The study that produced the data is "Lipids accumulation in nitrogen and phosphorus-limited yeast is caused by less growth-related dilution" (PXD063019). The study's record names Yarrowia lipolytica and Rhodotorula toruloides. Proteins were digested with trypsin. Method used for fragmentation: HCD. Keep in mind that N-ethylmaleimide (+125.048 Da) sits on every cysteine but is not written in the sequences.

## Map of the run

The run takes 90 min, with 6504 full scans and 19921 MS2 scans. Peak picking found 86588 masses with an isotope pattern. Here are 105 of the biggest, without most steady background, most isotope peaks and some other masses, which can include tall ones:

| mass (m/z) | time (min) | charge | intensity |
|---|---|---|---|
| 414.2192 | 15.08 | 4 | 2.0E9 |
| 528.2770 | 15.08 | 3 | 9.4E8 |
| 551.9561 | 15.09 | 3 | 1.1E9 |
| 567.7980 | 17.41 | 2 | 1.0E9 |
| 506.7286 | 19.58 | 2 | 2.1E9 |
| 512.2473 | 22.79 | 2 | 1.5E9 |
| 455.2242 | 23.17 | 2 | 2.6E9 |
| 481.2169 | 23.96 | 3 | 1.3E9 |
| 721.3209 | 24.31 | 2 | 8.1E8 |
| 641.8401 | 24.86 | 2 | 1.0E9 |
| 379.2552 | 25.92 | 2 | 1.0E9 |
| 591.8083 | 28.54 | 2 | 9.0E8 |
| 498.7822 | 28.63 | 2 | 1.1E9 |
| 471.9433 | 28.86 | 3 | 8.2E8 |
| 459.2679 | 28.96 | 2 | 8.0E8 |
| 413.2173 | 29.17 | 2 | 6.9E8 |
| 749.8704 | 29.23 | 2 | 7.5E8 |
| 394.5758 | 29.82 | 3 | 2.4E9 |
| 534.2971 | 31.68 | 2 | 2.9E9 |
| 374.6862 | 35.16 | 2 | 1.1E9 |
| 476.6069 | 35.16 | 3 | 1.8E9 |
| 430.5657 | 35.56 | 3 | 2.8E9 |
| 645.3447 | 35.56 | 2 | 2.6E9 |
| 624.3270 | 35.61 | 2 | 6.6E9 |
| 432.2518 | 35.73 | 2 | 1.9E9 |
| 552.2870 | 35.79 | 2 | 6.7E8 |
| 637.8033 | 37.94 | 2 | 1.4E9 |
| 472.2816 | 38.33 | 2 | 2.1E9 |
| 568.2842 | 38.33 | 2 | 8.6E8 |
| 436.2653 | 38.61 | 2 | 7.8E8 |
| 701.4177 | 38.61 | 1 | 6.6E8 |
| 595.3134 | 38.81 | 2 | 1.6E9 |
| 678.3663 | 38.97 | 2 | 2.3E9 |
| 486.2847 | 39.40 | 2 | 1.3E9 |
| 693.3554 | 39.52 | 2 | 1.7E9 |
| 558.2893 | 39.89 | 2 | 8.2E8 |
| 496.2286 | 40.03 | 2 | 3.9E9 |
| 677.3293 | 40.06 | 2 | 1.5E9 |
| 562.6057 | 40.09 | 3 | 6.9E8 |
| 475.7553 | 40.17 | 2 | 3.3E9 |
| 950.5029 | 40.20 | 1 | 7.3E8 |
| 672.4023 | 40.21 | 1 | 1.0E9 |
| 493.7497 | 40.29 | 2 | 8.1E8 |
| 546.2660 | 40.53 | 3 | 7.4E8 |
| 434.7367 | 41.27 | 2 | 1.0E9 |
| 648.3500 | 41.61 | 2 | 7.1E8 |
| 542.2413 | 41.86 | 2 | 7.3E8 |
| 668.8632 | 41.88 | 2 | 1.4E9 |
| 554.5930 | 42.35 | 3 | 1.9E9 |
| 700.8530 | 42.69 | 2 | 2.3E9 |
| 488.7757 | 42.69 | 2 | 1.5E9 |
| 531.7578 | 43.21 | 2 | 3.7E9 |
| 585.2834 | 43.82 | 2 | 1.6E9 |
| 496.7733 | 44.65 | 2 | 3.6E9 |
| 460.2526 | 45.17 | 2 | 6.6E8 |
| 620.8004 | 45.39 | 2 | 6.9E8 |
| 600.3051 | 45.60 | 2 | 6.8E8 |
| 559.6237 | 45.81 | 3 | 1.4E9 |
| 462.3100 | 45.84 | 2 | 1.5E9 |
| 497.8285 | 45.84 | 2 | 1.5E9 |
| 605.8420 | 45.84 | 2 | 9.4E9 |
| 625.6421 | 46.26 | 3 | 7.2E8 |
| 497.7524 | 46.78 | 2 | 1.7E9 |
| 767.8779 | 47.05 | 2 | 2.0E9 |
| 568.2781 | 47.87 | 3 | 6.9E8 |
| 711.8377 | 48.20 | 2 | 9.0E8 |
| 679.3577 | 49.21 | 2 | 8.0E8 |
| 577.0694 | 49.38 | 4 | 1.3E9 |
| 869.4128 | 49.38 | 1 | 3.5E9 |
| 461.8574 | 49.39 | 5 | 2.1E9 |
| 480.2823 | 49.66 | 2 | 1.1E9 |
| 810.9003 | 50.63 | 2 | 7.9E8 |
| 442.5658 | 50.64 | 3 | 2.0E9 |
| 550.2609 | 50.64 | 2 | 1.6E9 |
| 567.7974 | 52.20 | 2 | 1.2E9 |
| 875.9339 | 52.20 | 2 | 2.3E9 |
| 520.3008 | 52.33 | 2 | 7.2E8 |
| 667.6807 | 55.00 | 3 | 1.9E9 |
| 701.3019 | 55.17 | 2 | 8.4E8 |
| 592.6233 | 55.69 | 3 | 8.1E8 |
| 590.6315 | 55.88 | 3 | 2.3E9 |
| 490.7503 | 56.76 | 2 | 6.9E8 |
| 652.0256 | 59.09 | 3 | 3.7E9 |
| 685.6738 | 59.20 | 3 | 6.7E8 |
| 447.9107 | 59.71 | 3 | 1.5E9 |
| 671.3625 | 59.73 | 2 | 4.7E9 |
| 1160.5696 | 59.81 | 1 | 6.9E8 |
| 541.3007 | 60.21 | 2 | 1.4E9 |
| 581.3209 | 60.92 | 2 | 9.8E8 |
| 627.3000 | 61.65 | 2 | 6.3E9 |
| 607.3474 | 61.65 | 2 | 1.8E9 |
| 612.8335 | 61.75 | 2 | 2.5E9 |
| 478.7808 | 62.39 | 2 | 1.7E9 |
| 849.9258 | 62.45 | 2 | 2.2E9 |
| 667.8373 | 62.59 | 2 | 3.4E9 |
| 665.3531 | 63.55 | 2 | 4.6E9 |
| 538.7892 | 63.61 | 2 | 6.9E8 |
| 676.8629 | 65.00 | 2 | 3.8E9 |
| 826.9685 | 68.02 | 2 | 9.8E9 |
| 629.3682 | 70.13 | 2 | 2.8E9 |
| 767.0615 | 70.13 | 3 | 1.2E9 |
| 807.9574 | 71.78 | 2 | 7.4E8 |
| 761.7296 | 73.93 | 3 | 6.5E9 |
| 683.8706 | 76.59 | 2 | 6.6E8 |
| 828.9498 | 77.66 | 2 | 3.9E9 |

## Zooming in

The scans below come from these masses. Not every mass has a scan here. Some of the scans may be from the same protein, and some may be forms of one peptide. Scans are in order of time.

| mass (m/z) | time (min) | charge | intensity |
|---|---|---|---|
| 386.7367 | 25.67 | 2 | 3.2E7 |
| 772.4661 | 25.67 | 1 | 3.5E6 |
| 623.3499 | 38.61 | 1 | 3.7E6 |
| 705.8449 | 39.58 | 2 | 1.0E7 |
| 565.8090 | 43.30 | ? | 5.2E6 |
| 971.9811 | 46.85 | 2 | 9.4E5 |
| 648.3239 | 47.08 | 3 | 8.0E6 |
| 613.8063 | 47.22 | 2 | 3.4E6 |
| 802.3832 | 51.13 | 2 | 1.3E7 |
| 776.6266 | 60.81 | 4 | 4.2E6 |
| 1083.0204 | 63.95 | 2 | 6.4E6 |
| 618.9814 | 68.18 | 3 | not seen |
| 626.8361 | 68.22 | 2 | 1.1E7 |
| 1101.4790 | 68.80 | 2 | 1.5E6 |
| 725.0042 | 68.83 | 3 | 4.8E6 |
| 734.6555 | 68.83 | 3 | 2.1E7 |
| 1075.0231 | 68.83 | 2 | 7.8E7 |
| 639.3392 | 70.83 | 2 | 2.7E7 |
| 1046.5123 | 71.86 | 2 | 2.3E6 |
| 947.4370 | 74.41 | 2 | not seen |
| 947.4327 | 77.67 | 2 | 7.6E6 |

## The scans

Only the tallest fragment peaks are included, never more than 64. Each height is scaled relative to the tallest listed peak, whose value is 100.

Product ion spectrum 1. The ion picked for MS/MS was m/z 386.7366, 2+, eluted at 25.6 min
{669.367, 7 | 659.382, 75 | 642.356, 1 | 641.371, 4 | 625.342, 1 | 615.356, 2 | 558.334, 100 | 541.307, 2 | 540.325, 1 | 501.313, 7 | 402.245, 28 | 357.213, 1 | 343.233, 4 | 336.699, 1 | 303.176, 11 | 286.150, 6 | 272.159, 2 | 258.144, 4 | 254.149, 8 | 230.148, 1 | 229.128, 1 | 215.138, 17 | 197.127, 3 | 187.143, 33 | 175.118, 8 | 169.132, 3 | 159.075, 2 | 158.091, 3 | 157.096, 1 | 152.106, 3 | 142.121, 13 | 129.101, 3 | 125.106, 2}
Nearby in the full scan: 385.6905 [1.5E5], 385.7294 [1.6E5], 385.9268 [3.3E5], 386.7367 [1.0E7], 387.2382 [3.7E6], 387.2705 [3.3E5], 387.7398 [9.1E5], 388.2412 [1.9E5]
Fragment ions: 558.334: y6; 659.382: y7; 187.143: a2; 402.245: y4; 215.138: b2; 303.176: y3; 254.149: b3-H2O; 175.118: y1; 501.313: y5; 286.150: y3-NH3; 258.144: int TGV; 641.371: y7-H2O; 129.101: int GV-CO; 197.127: b2-H2O; 158.091: y1-NH3; 159.075: int TG; 272.159: b3; 541.307: y6-NH3; 357.213: int TGVV; 229.128: y2-NH3; 157.096: int GV; 642.356: y7-NH3
Best match: ITGVVGAR
Est. probability: 99%
Source protein: Peroxisomal membrane protein PEX14 (FGENESH: predicted gene_13.215, A0A0K3CLI4)

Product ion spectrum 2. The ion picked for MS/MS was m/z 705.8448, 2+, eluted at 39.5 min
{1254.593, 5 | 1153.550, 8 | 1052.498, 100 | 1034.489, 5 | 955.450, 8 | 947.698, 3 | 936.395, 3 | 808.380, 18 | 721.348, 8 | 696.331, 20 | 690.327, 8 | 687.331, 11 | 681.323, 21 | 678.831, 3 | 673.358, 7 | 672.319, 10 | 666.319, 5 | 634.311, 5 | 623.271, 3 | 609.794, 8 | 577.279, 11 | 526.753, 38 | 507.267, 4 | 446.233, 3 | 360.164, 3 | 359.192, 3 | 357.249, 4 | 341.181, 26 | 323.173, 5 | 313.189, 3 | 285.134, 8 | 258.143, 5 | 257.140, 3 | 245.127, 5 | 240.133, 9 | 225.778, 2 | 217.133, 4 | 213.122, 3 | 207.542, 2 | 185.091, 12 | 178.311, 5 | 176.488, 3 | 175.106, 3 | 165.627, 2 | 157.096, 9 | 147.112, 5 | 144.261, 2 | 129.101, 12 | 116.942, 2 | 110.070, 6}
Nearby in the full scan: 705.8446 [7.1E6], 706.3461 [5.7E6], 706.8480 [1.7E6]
Fragment ions: 1052.498: y12; 526.753: y12²⁺; 341.181: b4-H2O; 808.380: y10; 129.101: a2; 577.279: y13²⁺; 157.096: b2; 240.133: b3-H2O; 955.450: y11; 721.348: y9; 1153.550: y13; 147.112: y1; 634.311: y8; 258.143: b3; 1254.593: y14; 245.127: int PF; 1034.489: y12-H2O; 217.133: int PF-CO; 446.233: y6; 359.192: b4
Best match: GVTTPFSSSTGGAGGK
Est. probability: 99%
Source protein: Peroxisomal membrane protein PEX14 (FGENESH: predicted gene_13.215, A0A0K3CLI4)

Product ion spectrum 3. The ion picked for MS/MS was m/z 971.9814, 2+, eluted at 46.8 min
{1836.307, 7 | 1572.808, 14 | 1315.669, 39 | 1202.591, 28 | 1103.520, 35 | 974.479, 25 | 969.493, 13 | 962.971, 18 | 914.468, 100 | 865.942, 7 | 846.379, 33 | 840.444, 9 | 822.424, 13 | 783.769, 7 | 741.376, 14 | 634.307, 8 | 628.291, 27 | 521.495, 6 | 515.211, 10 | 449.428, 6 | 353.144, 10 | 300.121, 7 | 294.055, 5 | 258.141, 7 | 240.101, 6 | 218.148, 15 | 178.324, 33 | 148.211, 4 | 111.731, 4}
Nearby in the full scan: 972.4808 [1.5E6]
Fragment ions: 914.468: y18²⁺; 1315.669: y12; 1103.520: y10; 846.379: y8; 1202.591: y11; 628.291: b7; 974.479: y9; 962.971: precursor-H2O²⁺; 218.148: y2; 741.376: b8; 1572.808: y15; 969.493: b10; 822.424: y16²⁺; 515.211: b6; 353.144: b4-H2O; 840.444: b9; 634.307: y6; 865.942: y17²⁺; 300.121: b3
Best match: DPSASGILVEKPDATEDAK
Est. probability: 99%
Source protein: Peroxisomal membrane protein PEX14 (FGENESH: predicted gene_13.215, A0A0K3CLI4)

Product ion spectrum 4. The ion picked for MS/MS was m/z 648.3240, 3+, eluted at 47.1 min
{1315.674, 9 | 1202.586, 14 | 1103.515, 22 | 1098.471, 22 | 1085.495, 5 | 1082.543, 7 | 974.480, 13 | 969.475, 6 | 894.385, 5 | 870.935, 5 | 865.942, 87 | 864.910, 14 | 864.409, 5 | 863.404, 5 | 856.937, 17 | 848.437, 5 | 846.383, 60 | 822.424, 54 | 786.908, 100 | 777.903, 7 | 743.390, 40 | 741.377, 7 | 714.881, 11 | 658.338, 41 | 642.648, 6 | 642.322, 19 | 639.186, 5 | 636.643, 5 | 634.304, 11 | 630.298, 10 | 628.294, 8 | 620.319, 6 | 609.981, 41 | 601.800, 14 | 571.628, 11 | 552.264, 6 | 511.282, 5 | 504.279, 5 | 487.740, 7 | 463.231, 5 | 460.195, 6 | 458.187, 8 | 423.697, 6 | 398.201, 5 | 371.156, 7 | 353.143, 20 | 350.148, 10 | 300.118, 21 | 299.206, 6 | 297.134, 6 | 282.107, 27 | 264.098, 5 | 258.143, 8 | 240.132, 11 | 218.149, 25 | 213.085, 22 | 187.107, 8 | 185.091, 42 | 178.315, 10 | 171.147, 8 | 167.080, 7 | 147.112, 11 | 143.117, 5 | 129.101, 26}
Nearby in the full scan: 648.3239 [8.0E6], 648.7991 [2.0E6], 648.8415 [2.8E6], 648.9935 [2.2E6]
The same neutral mass as scan 3, in a different charge state and at about the same time. Recurring here: that scan's y6, y8, y9, y10, y11, y12, y16²⁺ and y17²⁺.
Fragment ions: 786.908: y15²⁺; 865.942: y17²⁺; 846.383: y8; 822.424: y16²⁺; 185.091: a2; 609.981: y18³⁺; 658.338: y12²⁺; 743.390: y14²⁺; 282.107: b3-H2O; 129.101: y1-H2O; 218.149: y2; 1103.515: y10; 213.085: b2; 300.118: b3; 353.143: b4-H2O; 642.322: precursor-H2O³⁺; 856.937: y17-H2O²⁺; 1202.586: y11; 601.800: y11²⁺; 974.480: y9; 714.881: y13²⁺; 147.112: y1; 634.304: y6; 240.132: int EK-H2O; 1315.674: y12; 458.187: b5; 628.294: b7; 258.143: int EK; 487.740: y9²⁺; 371.156: b4; 777.903: y15-H2O²⁺; 741.377: b8; 423.697: y8²⁺; 552.264: y10²⁺; 642.648: precursor-NH3³⁺; 969.475: b10; 1085.495: y10-H2O; 863.404: b17²⁺
Best match: DPSASGILVEKPDATEDAK
Est. probability: 99%
Source protein: Peroxisomal membrane protein PEX14 (FGENESH: predicted gene_13.215, A0A0K3CLI4)

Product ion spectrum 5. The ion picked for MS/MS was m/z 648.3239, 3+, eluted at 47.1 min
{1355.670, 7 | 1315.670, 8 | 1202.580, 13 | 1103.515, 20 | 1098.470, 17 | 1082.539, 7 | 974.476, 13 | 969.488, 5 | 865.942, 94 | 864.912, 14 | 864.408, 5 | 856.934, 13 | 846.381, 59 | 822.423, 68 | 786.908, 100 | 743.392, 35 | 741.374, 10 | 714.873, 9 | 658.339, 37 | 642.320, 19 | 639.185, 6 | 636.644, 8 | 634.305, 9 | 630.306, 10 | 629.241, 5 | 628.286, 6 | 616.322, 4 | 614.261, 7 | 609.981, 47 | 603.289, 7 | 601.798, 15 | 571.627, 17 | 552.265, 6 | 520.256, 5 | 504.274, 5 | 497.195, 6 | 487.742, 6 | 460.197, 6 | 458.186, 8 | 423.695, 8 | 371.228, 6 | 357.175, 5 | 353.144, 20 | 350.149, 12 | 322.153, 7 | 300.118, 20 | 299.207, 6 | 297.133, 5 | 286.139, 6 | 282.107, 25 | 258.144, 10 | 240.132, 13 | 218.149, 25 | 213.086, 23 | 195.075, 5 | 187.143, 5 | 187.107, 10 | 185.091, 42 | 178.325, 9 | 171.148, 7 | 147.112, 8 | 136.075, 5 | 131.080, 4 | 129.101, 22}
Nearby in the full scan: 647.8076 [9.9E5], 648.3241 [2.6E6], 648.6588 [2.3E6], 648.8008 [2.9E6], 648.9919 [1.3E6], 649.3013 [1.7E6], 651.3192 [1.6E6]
The same precursor as scan 4 and at about the same time. The peaks in common include that scan's y12, y12²⁺, y13²⁺, y14²⁺, y15²⁺, y16²⁺, y17²⁺ and y18³⁺.
Fragment ions: 786.908: y15²⁺; 865.942: y17²⁺; 822.423: y16²⁺; 846.381: y8; 609.981: y18³⁺; 185.091: a2; 658.339: y12²⁺; 743.392: y14²⁺; 218.149: y2; 282.107: b3-H2O; 213.086: b2; 129.101: y1-H2O; 353.144: b4-H2O; 1103.515: y10; 300.118: b3; 642.320: precursor-H2O³⁺; 601.798: y11²⁺; 856.934: y17-H2O²⁺; 974.476: y9; 240.132: int EK-H2O; 1202.580: y11; 741.374: b8; 258.144: int EK; 634.305: y6; 714.873: y13²⁺; 423.695: y8²⁺; 458.186: b5; 147.112: y1; 1315.670: y12; 487.742: y9²⁺; 628.286: b7; 552.265: y10²⁺; 497.195: b6-H2O; 371.228: int SGIL; 195.075: b2-H2O; 969.488: b10; 629.241: int PDATED
Best match: DPSASGILVEKPDATEDAK
Est. probability: 99%
Source protein: Peroxisomal membrane protein PEX14 (FGENESH: predicted gene_13.215, A0A0K3CLI4)

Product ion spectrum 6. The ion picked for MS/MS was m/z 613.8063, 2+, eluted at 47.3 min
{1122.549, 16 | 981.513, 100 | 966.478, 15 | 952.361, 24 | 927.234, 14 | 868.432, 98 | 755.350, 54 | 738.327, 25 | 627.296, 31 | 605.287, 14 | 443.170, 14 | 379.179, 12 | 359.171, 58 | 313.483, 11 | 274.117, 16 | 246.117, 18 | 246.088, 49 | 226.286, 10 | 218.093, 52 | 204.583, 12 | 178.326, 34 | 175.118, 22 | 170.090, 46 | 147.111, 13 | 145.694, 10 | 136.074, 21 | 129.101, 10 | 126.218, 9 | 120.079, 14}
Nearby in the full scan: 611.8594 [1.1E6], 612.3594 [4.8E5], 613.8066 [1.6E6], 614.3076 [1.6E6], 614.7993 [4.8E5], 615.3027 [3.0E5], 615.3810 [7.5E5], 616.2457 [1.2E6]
Fragment ions: 981.513: y8; 868.432: y7; 359.171: b3; 755.350: y6; 218.093: a2; 246.088: b2; 627.296: y5; 738.327: y6-NH3; 136.074: immonium Y; 605.287: precursor-NH3²⁺; 147.111: y1; 129.101: y1-H2O
Best match: NMLIQTTYDK
Est. probability: 95%
Source protein: Microtubule associated protein (Rt10032_c12g4880, A0A511KKG7)

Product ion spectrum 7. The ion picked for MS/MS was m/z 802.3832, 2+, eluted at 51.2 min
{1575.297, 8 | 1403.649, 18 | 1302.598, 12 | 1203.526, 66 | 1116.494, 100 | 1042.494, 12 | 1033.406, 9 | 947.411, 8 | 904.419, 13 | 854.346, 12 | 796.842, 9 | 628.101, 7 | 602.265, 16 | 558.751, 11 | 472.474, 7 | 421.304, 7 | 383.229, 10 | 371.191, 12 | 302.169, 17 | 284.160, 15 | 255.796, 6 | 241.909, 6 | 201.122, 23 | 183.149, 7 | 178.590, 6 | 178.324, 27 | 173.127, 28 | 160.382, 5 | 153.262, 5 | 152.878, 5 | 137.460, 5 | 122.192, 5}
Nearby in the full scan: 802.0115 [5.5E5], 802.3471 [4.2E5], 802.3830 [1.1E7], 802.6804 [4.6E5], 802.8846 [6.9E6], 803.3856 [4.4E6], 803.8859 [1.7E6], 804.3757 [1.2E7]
Fragment ions: 1116.494: y11; 1203.526: y12; 173.127: a2; 201.122: b2; 1403.649: y14; 302.169: b3; 602.265: y12²⁺; 284.160: b3-H2O; 904.419: y9; 1302.598: y13; 558.751: y11²⁺; 383.229: b4-H2O
Best match: TVTVSPDGSLCASGGK
Est. probability: 90%
Source protein: Putative CPC2 protein (AAT19DRAFT_9909, A0A2T0A1B8)

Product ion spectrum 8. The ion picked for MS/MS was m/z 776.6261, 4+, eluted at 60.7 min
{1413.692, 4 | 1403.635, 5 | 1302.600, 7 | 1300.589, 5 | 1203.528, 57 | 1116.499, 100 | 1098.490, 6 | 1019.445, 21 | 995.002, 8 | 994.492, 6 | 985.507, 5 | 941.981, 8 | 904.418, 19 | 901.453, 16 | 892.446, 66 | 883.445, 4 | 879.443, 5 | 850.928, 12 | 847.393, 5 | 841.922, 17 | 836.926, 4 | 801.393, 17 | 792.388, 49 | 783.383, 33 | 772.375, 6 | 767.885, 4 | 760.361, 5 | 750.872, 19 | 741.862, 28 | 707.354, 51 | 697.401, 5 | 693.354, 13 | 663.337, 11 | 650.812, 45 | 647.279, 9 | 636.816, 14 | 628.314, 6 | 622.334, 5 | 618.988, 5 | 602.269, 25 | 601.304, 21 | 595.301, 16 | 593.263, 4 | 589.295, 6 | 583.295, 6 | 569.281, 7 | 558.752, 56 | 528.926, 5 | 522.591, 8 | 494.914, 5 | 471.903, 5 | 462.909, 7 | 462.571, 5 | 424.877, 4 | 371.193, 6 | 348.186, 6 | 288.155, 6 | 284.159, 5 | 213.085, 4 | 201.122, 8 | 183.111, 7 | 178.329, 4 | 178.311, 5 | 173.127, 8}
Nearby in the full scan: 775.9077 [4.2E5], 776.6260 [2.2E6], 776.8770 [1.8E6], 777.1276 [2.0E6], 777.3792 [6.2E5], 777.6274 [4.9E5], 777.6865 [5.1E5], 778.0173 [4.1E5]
Relative to scan 7, this peptide measures about 1499.72 Da heavier. Shared peaks include scan 7's y9, y11, y11²⁺, y12, y12²⁺, y13 and y14.
Fragment ions: 1116.499: y11; 892.446: b16-H2O²⁺; 1203.528: y12; 558.752: y11²⁺; 707.354: b12²⁺; 792.388: b14-H2O²⁺; 650.812: b11²⁺; 741.862: b13-H2O²⁺; 602.269: y12²⁺; 601.304: b16³⁺; 1019.445: y10; 750.872: b13²⁺; 904.418: y9; 801.393: b14²⁺; 841.922: b15-H2O²⁺; 901.453: b16²⁺; 850.928: b15²⁺; 663.337: b18³⁺; 647.279: y6; 201.122: int IS; 995.002: b18²⁺ M+1; 941.981: b17-H2O²⁺; 173.127: int IS-CO; 1302.600: y13; 183.111: int IS-H2O; 569.281: b10²⁺; 772.375: precursor-NH3⁴⁺; 288.155: int STV; 348.186: y4; 1098.490: y11-H2O; 994.492: b18²⁺; 985.507: b18-H2O²⁺; 1403.635: y14; 471.903: b12³⁺; 622.334: b5; 760.361: y7; 284.159: int VSP; 847.393: y8; 213.085: int PD; 1413.692: b12; 593.263: y12-H2O²⁺
Best match: LRTNHFGH[+15.9949]TGYISTVTVSPDGSLCASGGK
Est. probability: 60%
Alternatives: LRTNH[+15.9949]FGHTGYISTVTVSPDGSLCASGGK [10%]; something else [30%]
These differ only in where the modification sits.
Source protein: Putative CPC2 protein (AAT19DRAFT_9909, A0A2T0A1B8), if the peptide is right

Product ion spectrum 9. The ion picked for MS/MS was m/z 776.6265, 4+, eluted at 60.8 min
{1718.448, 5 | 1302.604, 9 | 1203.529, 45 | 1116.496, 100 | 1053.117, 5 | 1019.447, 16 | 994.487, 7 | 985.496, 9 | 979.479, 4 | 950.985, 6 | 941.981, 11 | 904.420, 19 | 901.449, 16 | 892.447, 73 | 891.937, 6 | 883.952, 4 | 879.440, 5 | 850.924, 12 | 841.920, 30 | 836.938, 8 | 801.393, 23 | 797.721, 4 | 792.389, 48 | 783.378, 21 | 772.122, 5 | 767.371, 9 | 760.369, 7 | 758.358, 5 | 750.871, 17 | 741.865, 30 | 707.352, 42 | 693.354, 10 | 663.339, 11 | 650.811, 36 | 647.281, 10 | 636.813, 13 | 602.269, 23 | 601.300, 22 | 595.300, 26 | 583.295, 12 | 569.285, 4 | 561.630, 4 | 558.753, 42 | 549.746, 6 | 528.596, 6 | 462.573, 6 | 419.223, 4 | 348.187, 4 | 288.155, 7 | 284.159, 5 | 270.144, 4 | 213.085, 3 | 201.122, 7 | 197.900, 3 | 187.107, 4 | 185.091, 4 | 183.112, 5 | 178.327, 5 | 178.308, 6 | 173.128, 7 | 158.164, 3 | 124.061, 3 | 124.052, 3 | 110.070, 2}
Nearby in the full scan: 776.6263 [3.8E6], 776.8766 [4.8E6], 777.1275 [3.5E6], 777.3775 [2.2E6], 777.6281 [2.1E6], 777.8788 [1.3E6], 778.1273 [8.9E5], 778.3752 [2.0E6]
Fragment ions: 1116.496: y11; 892.447: b16-H2O²⁺; 792.389: b14-H2O²⁺; 1203.529: y12; 558.753: y11²⁺; 707.352: b12²⁺; 650.811: b11²⁺; 741.865: b13-H2O²⁺; 841.920: b15-H2O²⁺; 602.269: y12²⁺; 801.393: b14²⁺; 601.300: b16³⁺; 904.420: y9; 750.871: b13²⁺; 1019.447: y10; 901.449: b16²⁺; 850.924: b15²⁺; 663.339: b18³⁺; 941.981: b17-H2O²⁺; 647.281: y6; 985.496: b18-H2O²⁺; 1302.604: y13; 760.369: y7; 994.487: b18²⁺; 173.128: int IS-CO; 201.122: int IS; 288.155: int STV; 549.746: y11-H2O²⁺; 950.985: b17²⁺; 183.112: int IS-H2O; 772.122: precursor-H2O⁴⁺; 284.159: int VSP; 979.479: b8; 569.285: b10²⁺; 419.223: y5; 270.144: int STV-H2O; 348.187: y4; 185.091: int SP; 187.107: y2-NH3; 213.085: int PD; 110.070: immonium H
Best match: LRTNH[+15.9949]FGHTGYISTVTVSPDGSLCASGGK
Est. probability: 35%
Alternatives: LRTNHFGH[+15.9949]TGYISTVTVSPDGSLCASGGK [35%]; something else [30%]
These differ only in where the modification sits.
Source protein: Putative CPC2 protein (AAT19DRAFT_9909, A0A2T0A1B8), if the peptide is right

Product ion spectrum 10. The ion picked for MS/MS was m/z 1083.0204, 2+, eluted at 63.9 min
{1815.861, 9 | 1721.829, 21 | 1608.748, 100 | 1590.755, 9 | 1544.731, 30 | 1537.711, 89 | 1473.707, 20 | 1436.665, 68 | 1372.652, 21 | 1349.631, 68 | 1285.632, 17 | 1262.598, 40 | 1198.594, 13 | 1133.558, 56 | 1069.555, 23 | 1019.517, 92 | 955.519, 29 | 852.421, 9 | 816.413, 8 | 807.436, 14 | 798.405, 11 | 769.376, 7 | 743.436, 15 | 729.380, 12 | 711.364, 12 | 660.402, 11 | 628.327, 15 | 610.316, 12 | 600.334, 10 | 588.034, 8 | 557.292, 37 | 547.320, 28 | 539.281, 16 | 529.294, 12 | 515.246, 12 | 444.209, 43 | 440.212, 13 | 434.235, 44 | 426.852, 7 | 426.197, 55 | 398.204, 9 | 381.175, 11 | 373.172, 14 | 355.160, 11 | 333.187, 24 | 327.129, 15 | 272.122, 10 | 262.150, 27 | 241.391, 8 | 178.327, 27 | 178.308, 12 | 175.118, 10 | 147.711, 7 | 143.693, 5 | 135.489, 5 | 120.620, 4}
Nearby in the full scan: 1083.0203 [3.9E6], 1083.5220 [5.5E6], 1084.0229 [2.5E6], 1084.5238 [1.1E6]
Fragment ions: 1608.748: y15; 1019.517: y9; 1537.711: y14; 1436.665: y13; 1349.631: y12; 1133.558: y10; 426.197: b5-H2O; 434.235: y4; 444.209: b5; 1262.598: y11; 557.292: b6; 955.519: y9-CH4SO; 547.320: y5; 262.150: y2; 333.187: y3; 1069.555: y10-CH4SO; 1721.829: y16; 1473.707: y14-CH4SO; 1285.632: y12-CH4SO; 539.281: b6-H2O; 327.129: int NPD; 628.327: b7; 743.436: y7-CH4SO; 807.436: y7; 373.172: b4; 529.294: a6; 610.316: b7-H2O; 711.364: b8-H2O; 729.380: b8; 355.160: b4-H2O; 660.402: y6; 798.405: b9-H2O; 175.118: y1; 272.122: b3; 600.334: a7; 1590.755: y15-H2O; 852.421: y16-H2O²⁺; 816.413: b9
Best match: GDVTAIATSSENPDM[+15.9949]ILTASR
Est. probability: 99%
Source protein: Putative CPC2 protein (AAT19DRAFT_9909, A0A2T0A1B8)

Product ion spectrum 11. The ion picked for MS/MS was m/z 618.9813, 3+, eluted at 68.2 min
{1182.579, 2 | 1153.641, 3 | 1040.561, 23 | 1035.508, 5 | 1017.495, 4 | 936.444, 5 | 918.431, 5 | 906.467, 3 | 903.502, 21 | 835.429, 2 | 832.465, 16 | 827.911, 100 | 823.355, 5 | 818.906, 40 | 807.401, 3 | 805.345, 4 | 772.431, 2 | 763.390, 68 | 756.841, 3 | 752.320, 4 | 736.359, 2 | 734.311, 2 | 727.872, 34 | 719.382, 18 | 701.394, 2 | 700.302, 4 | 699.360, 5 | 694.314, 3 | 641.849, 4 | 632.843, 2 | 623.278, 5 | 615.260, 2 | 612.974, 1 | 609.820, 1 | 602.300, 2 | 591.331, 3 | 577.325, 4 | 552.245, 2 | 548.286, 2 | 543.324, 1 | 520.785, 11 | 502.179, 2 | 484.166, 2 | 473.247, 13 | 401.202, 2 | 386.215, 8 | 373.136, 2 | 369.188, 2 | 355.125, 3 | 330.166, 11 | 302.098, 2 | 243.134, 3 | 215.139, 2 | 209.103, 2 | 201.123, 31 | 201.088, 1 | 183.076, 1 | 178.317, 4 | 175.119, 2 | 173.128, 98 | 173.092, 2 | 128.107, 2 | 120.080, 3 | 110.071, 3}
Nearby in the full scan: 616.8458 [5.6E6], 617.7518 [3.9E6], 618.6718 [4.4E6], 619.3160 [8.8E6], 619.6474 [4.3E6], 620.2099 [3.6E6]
Fragment ions: 827.911: y15²⁺; 173.128: a2; 763.390: y14²⁺; 818.906: y15-H2O²⁺; 727.872: y13²⁺; 201.123: b2; 1040.561: y9; 903.502: y8; 719.382: y6; 832.465: y7; 473.247: y4; 520.785: y9²⁺; 330.166: b3; 386.215: y3; 699.360: y12²⁺; 577.325: y10²⁺; 641.849: y11²⁺; 1153.641: y10; 110.071: immonium H; 120.080: immonium F; 243.134: int LE; 632.843: y11-H2O²⁺; 401.202: b4; 369.188: y3-NH3; 215.139: int LE-CO; 373.136: int EAGD; 302.098: int GDE; 209.103: int HA; 175.119: y1; 602.300: y5-H2O; 173.092: int EA-CO; 201.088: int EA; 183.076: int EA-H2O; 612.974: precursor-H2O³⁺
Best match: SLEAGDEIHALVFSPNR
Est. probability: 99%
Source protein: Putative CPC2 protein (AAT19DRAFT_9909, A0A2T0A1B8)

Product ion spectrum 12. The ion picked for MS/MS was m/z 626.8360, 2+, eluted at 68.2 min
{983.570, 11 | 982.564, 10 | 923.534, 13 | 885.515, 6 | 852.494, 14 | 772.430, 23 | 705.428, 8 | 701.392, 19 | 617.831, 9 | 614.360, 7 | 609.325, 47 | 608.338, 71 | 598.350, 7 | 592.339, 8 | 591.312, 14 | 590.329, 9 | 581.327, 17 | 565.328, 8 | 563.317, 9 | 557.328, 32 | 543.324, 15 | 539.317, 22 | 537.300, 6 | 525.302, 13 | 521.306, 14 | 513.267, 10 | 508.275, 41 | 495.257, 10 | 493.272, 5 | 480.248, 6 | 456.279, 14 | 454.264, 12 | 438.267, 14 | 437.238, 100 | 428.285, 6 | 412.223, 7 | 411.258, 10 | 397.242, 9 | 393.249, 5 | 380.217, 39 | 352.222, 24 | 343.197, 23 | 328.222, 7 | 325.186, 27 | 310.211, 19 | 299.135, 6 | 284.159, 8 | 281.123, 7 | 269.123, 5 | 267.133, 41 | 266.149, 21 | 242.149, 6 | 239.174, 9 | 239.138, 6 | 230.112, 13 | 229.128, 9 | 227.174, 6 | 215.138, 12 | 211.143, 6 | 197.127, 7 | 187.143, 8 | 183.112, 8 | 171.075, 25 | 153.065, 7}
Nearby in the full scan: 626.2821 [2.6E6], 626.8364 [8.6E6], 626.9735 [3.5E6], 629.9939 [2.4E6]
Fragment ions: 852.494: y7; 923.534: y8; 617.831: precursor-H2O²⁺; 592.339: y5; 705.428: y6; 493.272: y4
Best match: NGGTAFLVQFAK
Est. probability: 90%
Source protein: Vacuolar protein sorting-associated protein 27 (FGENESH: predicted gene_6.159, A0A0K3CJN6)

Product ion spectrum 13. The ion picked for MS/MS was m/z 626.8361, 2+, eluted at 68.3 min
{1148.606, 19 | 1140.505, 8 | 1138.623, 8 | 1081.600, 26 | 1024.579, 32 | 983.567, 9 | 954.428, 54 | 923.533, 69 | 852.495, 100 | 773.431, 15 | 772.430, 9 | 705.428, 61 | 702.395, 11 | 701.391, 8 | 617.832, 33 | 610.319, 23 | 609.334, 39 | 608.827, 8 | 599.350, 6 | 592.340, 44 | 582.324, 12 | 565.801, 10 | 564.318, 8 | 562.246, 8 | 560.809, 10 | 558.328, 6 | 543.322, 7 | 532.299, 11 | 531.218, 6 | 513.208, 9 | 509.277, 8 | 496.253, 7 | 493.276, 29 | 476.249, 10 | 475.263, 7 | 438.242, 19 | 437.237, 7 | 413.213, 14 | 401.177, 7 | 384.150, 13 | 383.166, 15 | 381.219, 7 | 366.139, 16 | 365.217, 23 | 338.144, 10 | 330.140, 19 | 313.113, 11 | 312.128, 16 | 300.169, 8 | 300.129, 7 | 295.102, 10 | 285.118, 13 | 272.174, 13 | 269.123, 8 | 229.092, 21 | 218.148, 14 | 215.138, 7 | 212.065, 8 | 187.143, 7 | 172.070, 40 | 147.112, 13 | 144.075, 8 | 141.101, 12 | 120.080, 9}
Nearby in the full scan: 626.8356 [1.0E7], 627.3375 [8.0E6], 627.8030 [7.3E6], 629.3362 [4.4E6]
The same precursor as scan 12 and at about the same time. Shared peaks include that scan's y4, y5, y6, y7 and y8.
Fragment ions: 852.495: y7; 923.533: y8; 705.428: y6; 592.340: y5; 172.070: b2; 617.832: precursor-H2O²⁺; 1024.579: y9; 493.276: y4; 1081.600: y10; 365.217: y3; 229.092: b3; 330.140: b4; 312.128: b4-H2O; 383.166: b5-H2O; 218.148: y2; 384.150: b5-NH3; 147.112: y1; 313.113: b4-NH3; 532.299: y10-H2O²⁺; 560.809: y11-H2O²⁺; 476.249: y4-NH3; 120.080: immonium F; 144.075: a2; 1138.623: y11; 212.065: b3-NH3; 475.263: y4-H2O; 401.177: b5; 531.218: b6-NH3
Best match: NGGTAFLVQFAK
Est. probability: 99%
Source protein: Vacuolar protein sorting-associated protein 27 (FGENESH: predicted gene_6.159, A0A0K3CJN6)

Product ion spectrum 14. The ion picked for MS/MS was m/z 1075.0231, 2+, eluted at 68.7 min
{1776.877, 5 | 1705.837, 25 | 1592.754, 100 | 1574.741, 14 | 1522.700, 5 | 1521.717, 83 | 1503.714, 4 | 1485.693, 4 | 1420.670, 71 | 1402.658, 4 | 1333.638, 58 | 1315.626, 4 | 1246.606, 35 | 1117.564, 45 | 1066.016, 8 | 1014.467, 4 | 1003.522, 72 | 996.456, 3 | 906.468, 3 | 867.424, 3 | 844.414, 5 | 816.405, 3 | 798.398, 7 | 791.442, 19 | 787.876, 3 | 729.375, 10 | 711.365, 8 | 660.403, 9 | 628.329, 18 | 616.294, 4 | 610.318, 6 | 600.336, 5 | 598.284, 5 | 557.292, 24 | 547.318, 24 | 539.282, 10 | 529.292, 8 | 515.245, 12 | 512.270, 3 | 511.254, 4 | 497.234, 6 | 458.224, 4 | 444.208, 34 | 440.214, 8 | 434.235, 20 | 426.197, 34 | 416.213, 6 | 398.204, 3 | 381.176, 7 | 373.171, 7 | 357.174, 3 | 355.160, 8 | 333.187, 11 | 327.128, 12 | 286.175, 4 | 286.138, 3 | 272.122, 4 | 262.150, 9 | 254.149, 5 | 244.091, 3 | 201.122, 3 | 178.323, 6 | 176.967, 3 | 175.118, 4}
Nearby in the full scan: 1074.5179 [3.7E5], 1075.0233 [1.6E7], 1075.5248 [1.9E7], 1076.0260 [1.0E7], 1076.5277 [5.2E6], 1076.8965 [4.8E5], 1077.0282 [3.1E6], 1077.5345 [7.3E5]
Relative to scan 10, the neutral mass is about 15.99 Da lighter. The peaks in common include scan 10's b8, b9, y1, y2, y3, y4, y5 and y6. Shifted by that mass: that scan's y7 to 791.442, y9 to 1003.522, y10 to 1117.564, y11 to 1246.606, y12 to 1333.638.
Fragment ions: 1592.754: y15; 1521.717: y14; 1003.522: y9; 1420.670: y13; 1333.638: y12; 1117.564: y10; 1246.606: y11; 444.208: b5; 426.197: b5-H2O; 1705.837: y16; 557.292: b6; 547.318: y5; 434.235: y4; 791.442: y7; 628.329: b7; 1574.741: y15-H2O; 327.128: int NPD; 333.187: y3; 539.282: b6-H2O; 729.375: b8; 660.403: y6; 262.150: y2; 355.160: b4-H2O; 1066.016: precursor-H2O²⁺; 711.365: b8-H2O; 798.398: b9-H2O; 373.171: b4; 416.213: a5; 610.318: b7-H2O; 1776.877: y17; 600.336: a7; 844.414: y16-H2O²⁺; 1503.714: y14-H2O; 286.175: int TAI; 272.122: b3; 1402.658: y13-H2O; 1014.467: b11-H2O; 1315.626: y12-H2O; 175.118: y1; 816.405: b9; 906.468: y8; 787.876: y15-H2O²⁺; 244.091: int EN; 201.122: int VT
Best match: GDVTAIATSSENPDMILTASR
Est. probability: 99%
Source protein: Putative CPC2 protein (AAT19DRAFT_9909, A0A2T0A1B8)

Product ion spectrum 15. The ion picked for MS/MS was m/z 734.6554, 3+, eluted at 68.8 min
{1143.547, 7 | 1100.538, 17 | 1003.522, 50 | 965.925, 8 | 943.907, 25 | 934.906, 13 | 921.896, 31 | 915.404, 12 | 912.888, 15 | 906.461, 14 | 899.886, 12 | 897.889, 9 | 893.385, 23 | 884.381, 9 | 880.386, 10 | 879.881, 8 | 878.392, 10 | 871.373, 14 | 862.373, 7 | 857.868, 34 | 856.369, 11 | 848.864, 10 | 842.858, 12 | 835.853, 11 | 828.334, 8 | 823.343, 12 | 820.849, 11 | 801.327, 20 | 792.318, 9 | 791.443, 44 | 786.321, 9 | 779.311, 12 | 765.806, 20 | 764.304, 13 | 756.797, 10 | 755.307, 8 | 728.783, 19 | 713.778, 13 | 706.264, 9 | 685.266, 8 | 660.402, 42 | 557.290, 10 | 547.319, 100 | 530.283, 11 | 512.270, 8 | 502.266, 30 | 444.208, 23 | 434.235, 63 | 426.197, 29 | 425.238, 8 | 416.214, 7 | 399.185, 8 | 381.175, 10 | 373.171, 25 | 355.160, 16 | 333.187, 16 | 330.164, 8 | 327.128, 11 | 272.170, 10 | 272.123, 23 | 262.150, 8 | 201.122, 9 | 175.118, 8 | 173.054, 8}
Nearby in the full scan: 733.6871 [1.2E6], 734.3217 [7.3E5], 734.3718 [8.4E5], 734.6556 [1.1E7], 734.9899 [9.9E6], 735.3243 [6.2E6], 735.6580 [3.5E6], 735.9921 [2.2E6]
Against scan 14, this peptide measures about 52.91 Da heavier. The peaks in common include that scan's y2, y3, y4, y5, y6, y7, y8 and y9.
Fragment ions: 547.319: y5; 434.235: y4; 1003.522: y9; 791.443: y7; 660.402: y6; 502.266: y9²⁺; 426.197: b5-H2O; 373.171: b4; 444.208: b5; 272.123: b3; 728.783: y13-NH3²⁺; 1100.538: y10-NH3; 333.187: y3; 355.160: b4-H2O; 906.461: y8; 871.373: y16-NH3²⁺; 823.343: y15²⁺; 779.311: y14-NH3²⁺; 915.404: y17²⁺; 327.128: int NPD; 880.386: y16²⁺ M+1; 557.290: b6; 201.122: int VT; 175.118: y1; 965.925: y18²⁺; 879.881: y16²⁺; 685.266: y12-NH3²⁺; 262.150: y2; 173.054: b2; 416.214: a5
Best match: GDVTAIATSSENPDMILTASR with an iron(III) ion in place of three protons (+52.911 Da) (unlocalised)
Est. probability: 90%
Source protein: Putative CPC2 protein (AAT19DRAFT_9909, A0A2T0A1B8)

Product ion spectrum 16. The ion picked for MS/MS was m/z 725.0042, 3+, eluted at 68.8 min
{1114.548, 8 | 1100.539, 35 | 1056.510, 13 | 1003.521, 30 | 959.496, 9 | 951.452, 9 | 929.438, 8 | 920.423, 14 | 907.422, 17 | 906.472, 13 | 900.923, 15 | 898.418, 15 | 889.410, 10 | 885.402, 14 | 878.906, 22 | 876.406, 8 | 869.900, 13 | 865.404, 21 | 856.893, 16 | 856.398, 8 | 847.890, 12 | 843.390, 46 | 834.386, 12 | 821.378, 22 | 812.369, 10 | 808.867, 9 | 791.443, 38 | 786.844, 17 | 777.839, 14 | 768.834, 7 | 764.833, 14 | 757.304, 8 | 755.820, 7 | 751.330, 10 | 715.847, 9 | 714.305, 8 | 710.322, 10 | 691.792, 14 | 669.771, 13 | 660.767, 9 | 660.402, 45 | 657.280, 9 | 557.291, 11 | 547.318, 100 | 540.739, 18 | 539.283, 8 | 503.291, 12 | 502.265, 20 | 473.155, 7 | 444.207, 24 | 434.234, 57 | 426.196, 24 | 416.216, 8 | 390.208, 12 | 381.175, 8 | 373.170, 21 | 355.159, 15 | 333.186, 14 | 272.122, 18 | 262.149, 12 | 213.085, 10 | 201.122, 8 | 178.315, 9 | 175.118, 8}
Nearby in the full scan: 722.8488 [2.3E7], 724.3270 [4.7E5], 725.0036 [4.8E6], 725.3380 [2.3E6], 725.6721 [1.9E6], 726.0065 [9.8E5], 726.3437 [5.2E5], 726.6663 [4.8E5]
Relative to scan 14, this peptide measures about 23.96 Da heavier. The peaks in common include scan 14's y2, y3, y4, y5, y6, y7, y8 and y9.
Fragment ions: 547.318: y5; 434.234: y4; 660.402: y6; 791.443: y7; 1100.539: y10-NH3; 1003.521: y9; 444.207: b5; 426.196: b5-H2O; 865.404: y16²⁺; 373.170: b4; 502.265: y9²⁺; 272.122: b3; 856.893: y16-NH3²⁺; 355.159: b4-H2O; 900.923: y17²⁺; 333.186: y3; 764.833: y14-NH3²⁺; 906.472: y8; 262.149: y2; 557.291: b6; 213.085: int PD; 808.867: y15²⁺; 951.452: y18²⁺; 416.216: a5; 175.118: y1; 201.122: int VT; 856.398: y16-H2O²⁺; 539.283: b6-H2O; 714.305: y13-NH3²⁺
Best match: GDVTAIATSSENPDMILTASR plus an aluminium ion in place of three protons (+23.958 Da), site not determined
Est. probability: 90%
Source protein: Putative CPC2 protein (AAT19DRAFT_9909, A0A2T0A1B8)

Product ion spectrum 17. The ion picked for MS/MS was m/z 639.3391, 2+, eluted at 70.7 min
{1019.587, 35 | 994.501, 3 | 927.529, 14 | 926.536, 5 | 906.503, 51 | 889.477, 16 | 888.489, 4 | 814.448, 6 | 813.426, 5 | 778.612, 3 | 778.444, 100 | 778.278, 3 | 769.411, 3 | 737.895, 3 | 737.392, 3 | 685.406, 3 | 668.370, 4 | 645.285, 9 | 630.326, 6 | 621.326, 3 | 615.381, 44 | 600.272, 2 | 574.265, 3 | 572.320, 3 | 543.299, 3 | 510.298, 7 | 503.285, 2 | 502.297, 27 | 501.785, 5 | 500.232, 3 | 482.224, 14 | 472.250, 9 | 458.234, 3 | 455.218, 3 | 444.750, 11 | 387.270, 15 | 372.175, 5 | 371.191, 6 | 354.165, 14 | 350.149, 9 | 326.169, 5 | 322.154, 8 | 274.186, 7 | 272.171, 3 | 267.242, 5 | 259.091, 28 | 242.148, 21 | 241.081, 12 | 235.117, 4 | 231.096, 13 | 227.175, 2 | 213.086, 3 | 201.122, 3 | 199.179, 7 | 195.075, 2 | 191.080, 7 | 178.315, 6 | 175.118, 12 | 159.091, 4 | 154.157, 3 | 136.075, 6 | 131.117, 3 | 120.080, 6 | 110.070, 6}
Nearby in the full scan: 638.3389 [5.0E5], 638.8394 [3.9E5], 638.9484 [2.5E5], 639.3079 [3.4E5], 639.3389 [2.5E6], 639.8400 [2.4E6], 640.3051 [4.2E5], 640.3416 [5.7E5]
Fragment ions: 778.444: y6; 906.503: y7; 615.381: y5; 1019.587: y8; 259.091: b2; 502.297: y4; 242.148: int LQ; 889.477: y7-NH3; 387.270: y3; 354.165: b3-H2O; 482.224: b4-H2O; 231.096: a2; 241.081: b2-H2O; 175.118: y1; 444.750: y7-H2O²⁺; 645.285: b5-H2O; 510.298: y8²⁺; 274.186: y2; 371.191: int ELQ; 136.075: immonium Y; 372.175: b3; 501.785: y8-NH3²⁺; 888.489: y7-H2O; 500.232: b4
Best match: EELQYLDLVR
Est. probability: 99%
Source protein: thymidylate synthase (FGENESH: predicted gene_14.81, A0A0K3CQB4)

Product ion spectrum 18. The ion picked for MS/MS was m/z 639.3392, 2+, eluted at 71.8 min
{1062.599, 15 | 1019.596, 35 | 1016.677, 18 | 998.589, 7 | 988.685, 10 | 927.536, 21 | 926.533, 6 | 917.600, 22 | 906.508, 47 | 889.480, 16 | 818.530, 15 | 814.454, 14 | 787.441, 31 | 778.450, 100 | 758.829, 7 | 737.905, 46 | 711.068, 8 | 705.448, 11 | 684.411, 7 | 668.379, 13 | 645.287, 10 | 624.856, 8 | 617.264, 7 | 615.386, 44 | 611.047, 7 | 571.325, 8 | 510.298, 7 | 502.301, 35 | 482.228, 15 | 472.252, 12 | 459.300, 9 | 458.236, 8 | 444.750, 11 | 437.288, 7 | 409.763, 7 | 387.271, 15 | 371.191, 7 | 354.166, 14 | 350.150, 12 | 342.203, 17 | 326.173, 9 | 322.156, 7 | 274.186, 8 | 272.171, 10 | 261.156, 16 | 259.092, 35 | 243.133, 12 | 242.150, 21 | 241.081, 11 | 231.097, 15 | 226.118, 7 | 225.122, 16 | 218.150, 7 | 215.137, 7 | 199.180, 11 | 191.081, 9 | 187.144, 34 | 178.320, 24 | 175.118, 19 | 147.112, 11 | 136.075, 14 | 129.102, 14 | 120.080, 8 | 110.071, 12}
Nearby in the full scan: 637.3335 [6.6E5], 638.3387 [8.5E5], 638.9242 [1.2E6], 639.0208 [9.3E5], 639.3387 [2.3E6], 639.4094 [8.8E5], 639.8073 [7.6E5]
Same precursor as scan 17. The peaks in common include that scan's y2, y3, y4, y5, y6, y7, y8 and y8²⁺.
Fragment ions: 778.450: y6; 906.508: y7; 615.386: y5; 259.092: b2; 1019.596: y8; 502.301: y4; 242.150: int LQ; 175.118: y1; 342.203: int LDL; 225.122: int EL-H2O; 889.480: y7-NH3; 231.097: a2; 387.271: y3; 482.228: b4-H2O; 354.166: b3-H2O; 136.075: immonium Y; 243.133: int EL; 241.081: b2-H2O; 444.750: y7-H2O²⁺; 645.287: b5-H2O; 274.186: y2; 371.191: int ELQ; 215.137: int EL-CO; 510.298: y8²⁺
Best match: EELQYLDLVR
Est. probability: 99%
Source protein: thymidylate synthase (FGENESH: predicted gene_14.81, A0A0K3CQB4)

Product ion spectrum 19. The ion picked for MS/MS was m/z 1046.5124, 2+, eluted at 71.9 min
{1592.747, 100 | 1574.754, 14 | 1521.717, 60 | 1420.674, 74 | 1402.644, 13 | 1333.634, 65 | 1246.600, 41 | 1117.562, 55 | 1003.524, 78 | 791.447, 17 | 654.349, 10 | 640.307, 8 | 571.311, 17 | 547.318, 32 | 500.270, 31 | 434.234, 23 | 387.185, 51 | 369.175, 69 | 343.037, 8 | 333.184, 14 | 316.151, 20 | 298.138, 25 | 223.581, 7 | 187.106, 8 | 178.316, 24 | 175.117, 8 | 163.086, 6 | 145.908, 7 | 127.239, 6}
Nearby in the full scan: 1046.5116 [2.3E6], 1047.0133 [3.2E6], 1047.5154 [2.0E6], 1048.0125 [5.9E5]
Compared with scan 14, this peptide measures about 57.02 Da lighter. Recurring here: scan 14's y7, y9, y10, y11, y12, y13, y14 and y15. Shifted by that mass: scan 14's b4 to 316.151 (b3 here), b5 to 387.185 (b4 here), b6 to 500.270 (b5 here), b7 to 571.311 (b6 here).
Fragment ions: 1592.747: y15; 1003.524: y9; 1420.674: y13; 369.175: b4-H2O; 1333.634: y12; 1521.717: y14; 1117.562: y10; 387.185: b4; 1246.600: y11; 547.318: y5; 500.270: b5; 298.138: b3-H2O; 434.234: y4; 316.151: b3; 791.447: y7; 571.311: b6; 333.184: y3; 1574.754: y15-H2O; 1402.644: y13-H2O; 654.349: b7-H2O; 187.106: a2; 175.117: y1
Best match: DVTAIATSSENPDMILTASR
Est. probability: 99%
Source protein: Putative CPC2 protein (AAT19DRAFT_9909, A0A2T0A1B8)

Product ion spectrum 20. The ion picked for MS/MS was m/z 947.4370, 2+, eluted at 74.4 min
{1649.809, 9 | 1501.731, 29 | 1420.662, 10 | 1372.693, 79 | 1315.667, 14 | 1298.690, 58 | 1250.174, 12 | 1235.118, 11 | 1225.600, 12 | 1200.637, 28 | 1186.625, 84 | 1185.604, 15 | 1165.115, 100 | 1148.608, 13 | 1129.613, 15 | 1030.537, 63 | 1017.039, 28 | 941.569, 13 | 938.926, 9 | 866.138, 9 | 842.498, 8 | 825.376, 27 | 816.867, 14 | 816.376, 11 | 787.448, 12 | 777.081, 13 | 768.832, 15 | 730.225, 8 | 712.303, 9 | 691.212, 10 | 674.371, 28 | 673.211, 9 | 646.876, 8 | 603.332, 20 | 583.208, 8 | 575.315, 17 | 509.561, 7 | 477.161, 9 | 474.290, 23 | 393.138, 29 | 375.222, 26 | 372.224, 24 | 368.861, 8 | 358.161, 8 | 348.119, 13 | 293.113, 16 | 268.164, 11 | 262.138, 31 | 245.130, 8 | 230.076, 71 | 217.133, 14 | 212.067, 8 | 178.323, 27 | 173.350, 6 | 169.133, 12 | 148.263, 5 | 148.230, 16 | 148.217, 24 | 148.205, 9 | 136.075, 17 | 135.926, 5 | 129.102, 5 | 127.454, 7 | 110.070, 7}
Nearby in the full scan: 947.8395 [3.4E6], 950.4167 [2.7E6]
Fragment ions: 1186.625: y11; 1372.693: y13; 230.076: b2; 1030.537: y9; 262.138: y2; 393.138: b3; 1501.731: y14; 674.371: y6; 375.222: y3; 474.290: y4; 603.332: y5; 136.075: immonium Y; 293.113: int YE; 1129.613: y10; 1315.667: y12; 787.448: y7; 691.212: b6-NH3; 938.926: precursor-NH3²⁺; 212.067: b2-H2O; 129.102: y1-H2O
Best match: DNYEGEGVDQLAEVIDK
Est. probability: 99%
Source protein: thymidylate synthase (FGENESH: predicted gene_14.81, A0A0K3CQB4)

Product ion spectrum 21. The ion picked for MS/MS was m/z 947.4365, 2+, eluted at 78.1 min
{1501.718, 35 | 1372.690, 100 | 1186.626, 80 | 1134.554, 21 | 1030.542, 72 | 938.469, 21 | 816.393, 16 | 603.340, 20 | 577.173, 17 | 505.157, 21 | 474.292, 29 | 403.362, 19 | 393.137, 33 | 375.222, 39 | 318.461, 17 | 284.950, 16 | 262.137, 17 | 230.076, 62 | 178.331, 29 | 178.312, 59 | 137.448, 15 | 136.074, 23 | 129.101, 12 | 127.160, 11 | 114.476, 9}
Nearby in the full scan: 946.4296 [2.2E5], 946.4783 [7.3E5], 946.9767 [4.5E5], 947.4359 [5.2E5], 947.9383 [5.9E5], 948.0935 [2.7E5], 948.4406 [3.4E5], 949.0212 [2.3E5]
The same precursor as scan 20, but 4 min later. Shared peaks include that scan's y2, y3, y4, y5, y9, y11, y13 and y14.
Fragment ions: 1372.690: y13; 1186.626: y11; 1030.542: y9; 230.076: b2; 375.222: y3; 1501.718: y14; 393.137: b3; 474.292: y4; 136.074: immonium Y; 505.157: b4-NH3; 603.340: y5; 262.137: y2; 129.101: y1-H2O
Best match: DNYEGEGVDQLAEVIDK
Est. probability: 99%
Source protein: thymidylate synthase (FGENESH: predicted gene_14.81, A0A0K3CQB4)

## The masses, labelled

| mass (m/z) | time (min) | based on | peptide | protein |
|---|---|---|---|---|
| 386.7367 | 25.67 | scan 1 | ITGVVGAR | Peroxisomal membrane protein PEX14 (A0A0K3CLI4) |
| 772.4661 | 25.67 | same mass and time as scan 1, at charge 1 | ITGVVGAR | Peroxisomal membrane protein PEX14 (A0A0K3CLI4) |
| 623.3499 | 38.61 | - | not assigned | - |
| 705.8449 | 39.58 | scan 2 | GVTTPFSSSTGGAGGK | Peroxisomal membrane protein PEX14 (A0A0K3CLI4) |
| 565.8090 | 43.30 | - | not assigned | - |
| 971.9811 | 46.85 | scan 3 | DPSASGILVEKPDATEDAK | Peroxisomal membrane protein PEX14 (A0A0K3CLI4) |
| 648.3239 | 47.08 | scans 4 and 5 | DPSASGILVEKPDATEDAK | Peroxisomal membrane protein PEX14 (A0A0K3CLI4) |
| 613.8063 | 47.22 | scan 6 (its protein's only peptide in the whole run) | NMLIQTTYDK | Microtubule associated protein (A0A511KKG7) (rests on one peptide) |
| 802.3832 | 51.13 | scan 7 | TVTVSPDGSLCASGGK | Putative CPC2 protein (A0A2T0A1B8) |
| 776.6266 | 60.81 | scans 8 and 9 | LRTNHFGH[+15.9949]TGYISTVTVSPDGSLCASGGK (uncertain) | Putative CPC2 protein (A0A2T0A1B8), if the peptide is right |
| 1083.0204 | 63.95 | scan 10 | GDVTAIATSSENPDM[+15.9949]ILTASR | Putative CPC2 protein (A0A2T0A1B8) |
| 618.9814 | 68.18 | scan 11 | SLEAGDEIHALVFSPNR | Putative CPC2 protein (A0A2T0A1B8) |
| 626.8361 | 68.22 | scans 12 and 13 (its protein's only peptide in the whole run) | NGGTAFLVQFAK | Vacuolar protein sorting-associated protein 27 (A0A0K3CJN6) (rests on one peptide) |
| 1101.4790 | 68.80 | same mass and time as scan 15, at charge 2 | GDVTAIATSSENPDMILTASR and an iron(III) ion in place of three protons (+52.911 Da), position not fixed by the fragments | Putative CPC2 protein (A0A2T0A1B8) |
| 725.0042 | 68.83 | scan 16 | GDVTAIATSSENPDMILTASR + an aluminium ion in place of three protons (+23.958 Da) (site open) | Putative CPC2 protein (A0A2T0A1B8) |
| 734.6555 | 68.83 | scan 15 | GDVTAIATSSENPDMILTASR with an iron(III) ion in place of three protons (+52.911 Da) (unlocalised) | Putative CPC2 protein (A0A2T0A1B8) |
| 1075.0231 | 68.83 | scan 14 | GDVTAIATSSENPDMILTASR | Putative CPC2 protein (A0A2T0A1B8) |
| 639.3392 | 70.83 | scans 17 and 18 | EELQYLDLVR | thymidylate synthase (A0A0K3CQB4) |
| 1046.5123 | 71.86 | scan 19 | DVTAIATSSENPDMILTASR | Putative CPC2 protein (A0A2T0A1B8) |
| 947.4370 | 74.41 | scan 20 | DNYEGEGVDQLAEVIDK | thymidylate synthase (A0A0K3CQB4) |
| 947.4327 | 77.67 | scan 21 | DNYEGEGVDQLAEVIDK | thymidylate synthase (A0A0K3CQB4) |

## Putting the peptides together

- Scans 1, 2, 3, 4 and 5: 3 peptides of Peroxisomal membrane protein PEX14 (FGENESH: predicted gene_13.215, A0A0K3CLI4). These scans cover residues 261-268, 1249-1264 and 1690-1708 of its 1726 residues.
- Scans 7, 10, 11, 14, 15, 16 and 19: 4 peptides of Putative CPC2 protein (AAT19DRAFT_9909, A0A2T0A1B8). These scans cover residues 16-36, 197-212 and 229-245 of its 313 residues. Scans 8 and 9 may belong here too.
- Scans 17, 18, 20 and 21: 2 peptides of thymidylate synthase (FGENESH: predicted gene_14.81, A0A0K3CQB4). These scans cover residues 11-20 and 146-162 of its 324 residues.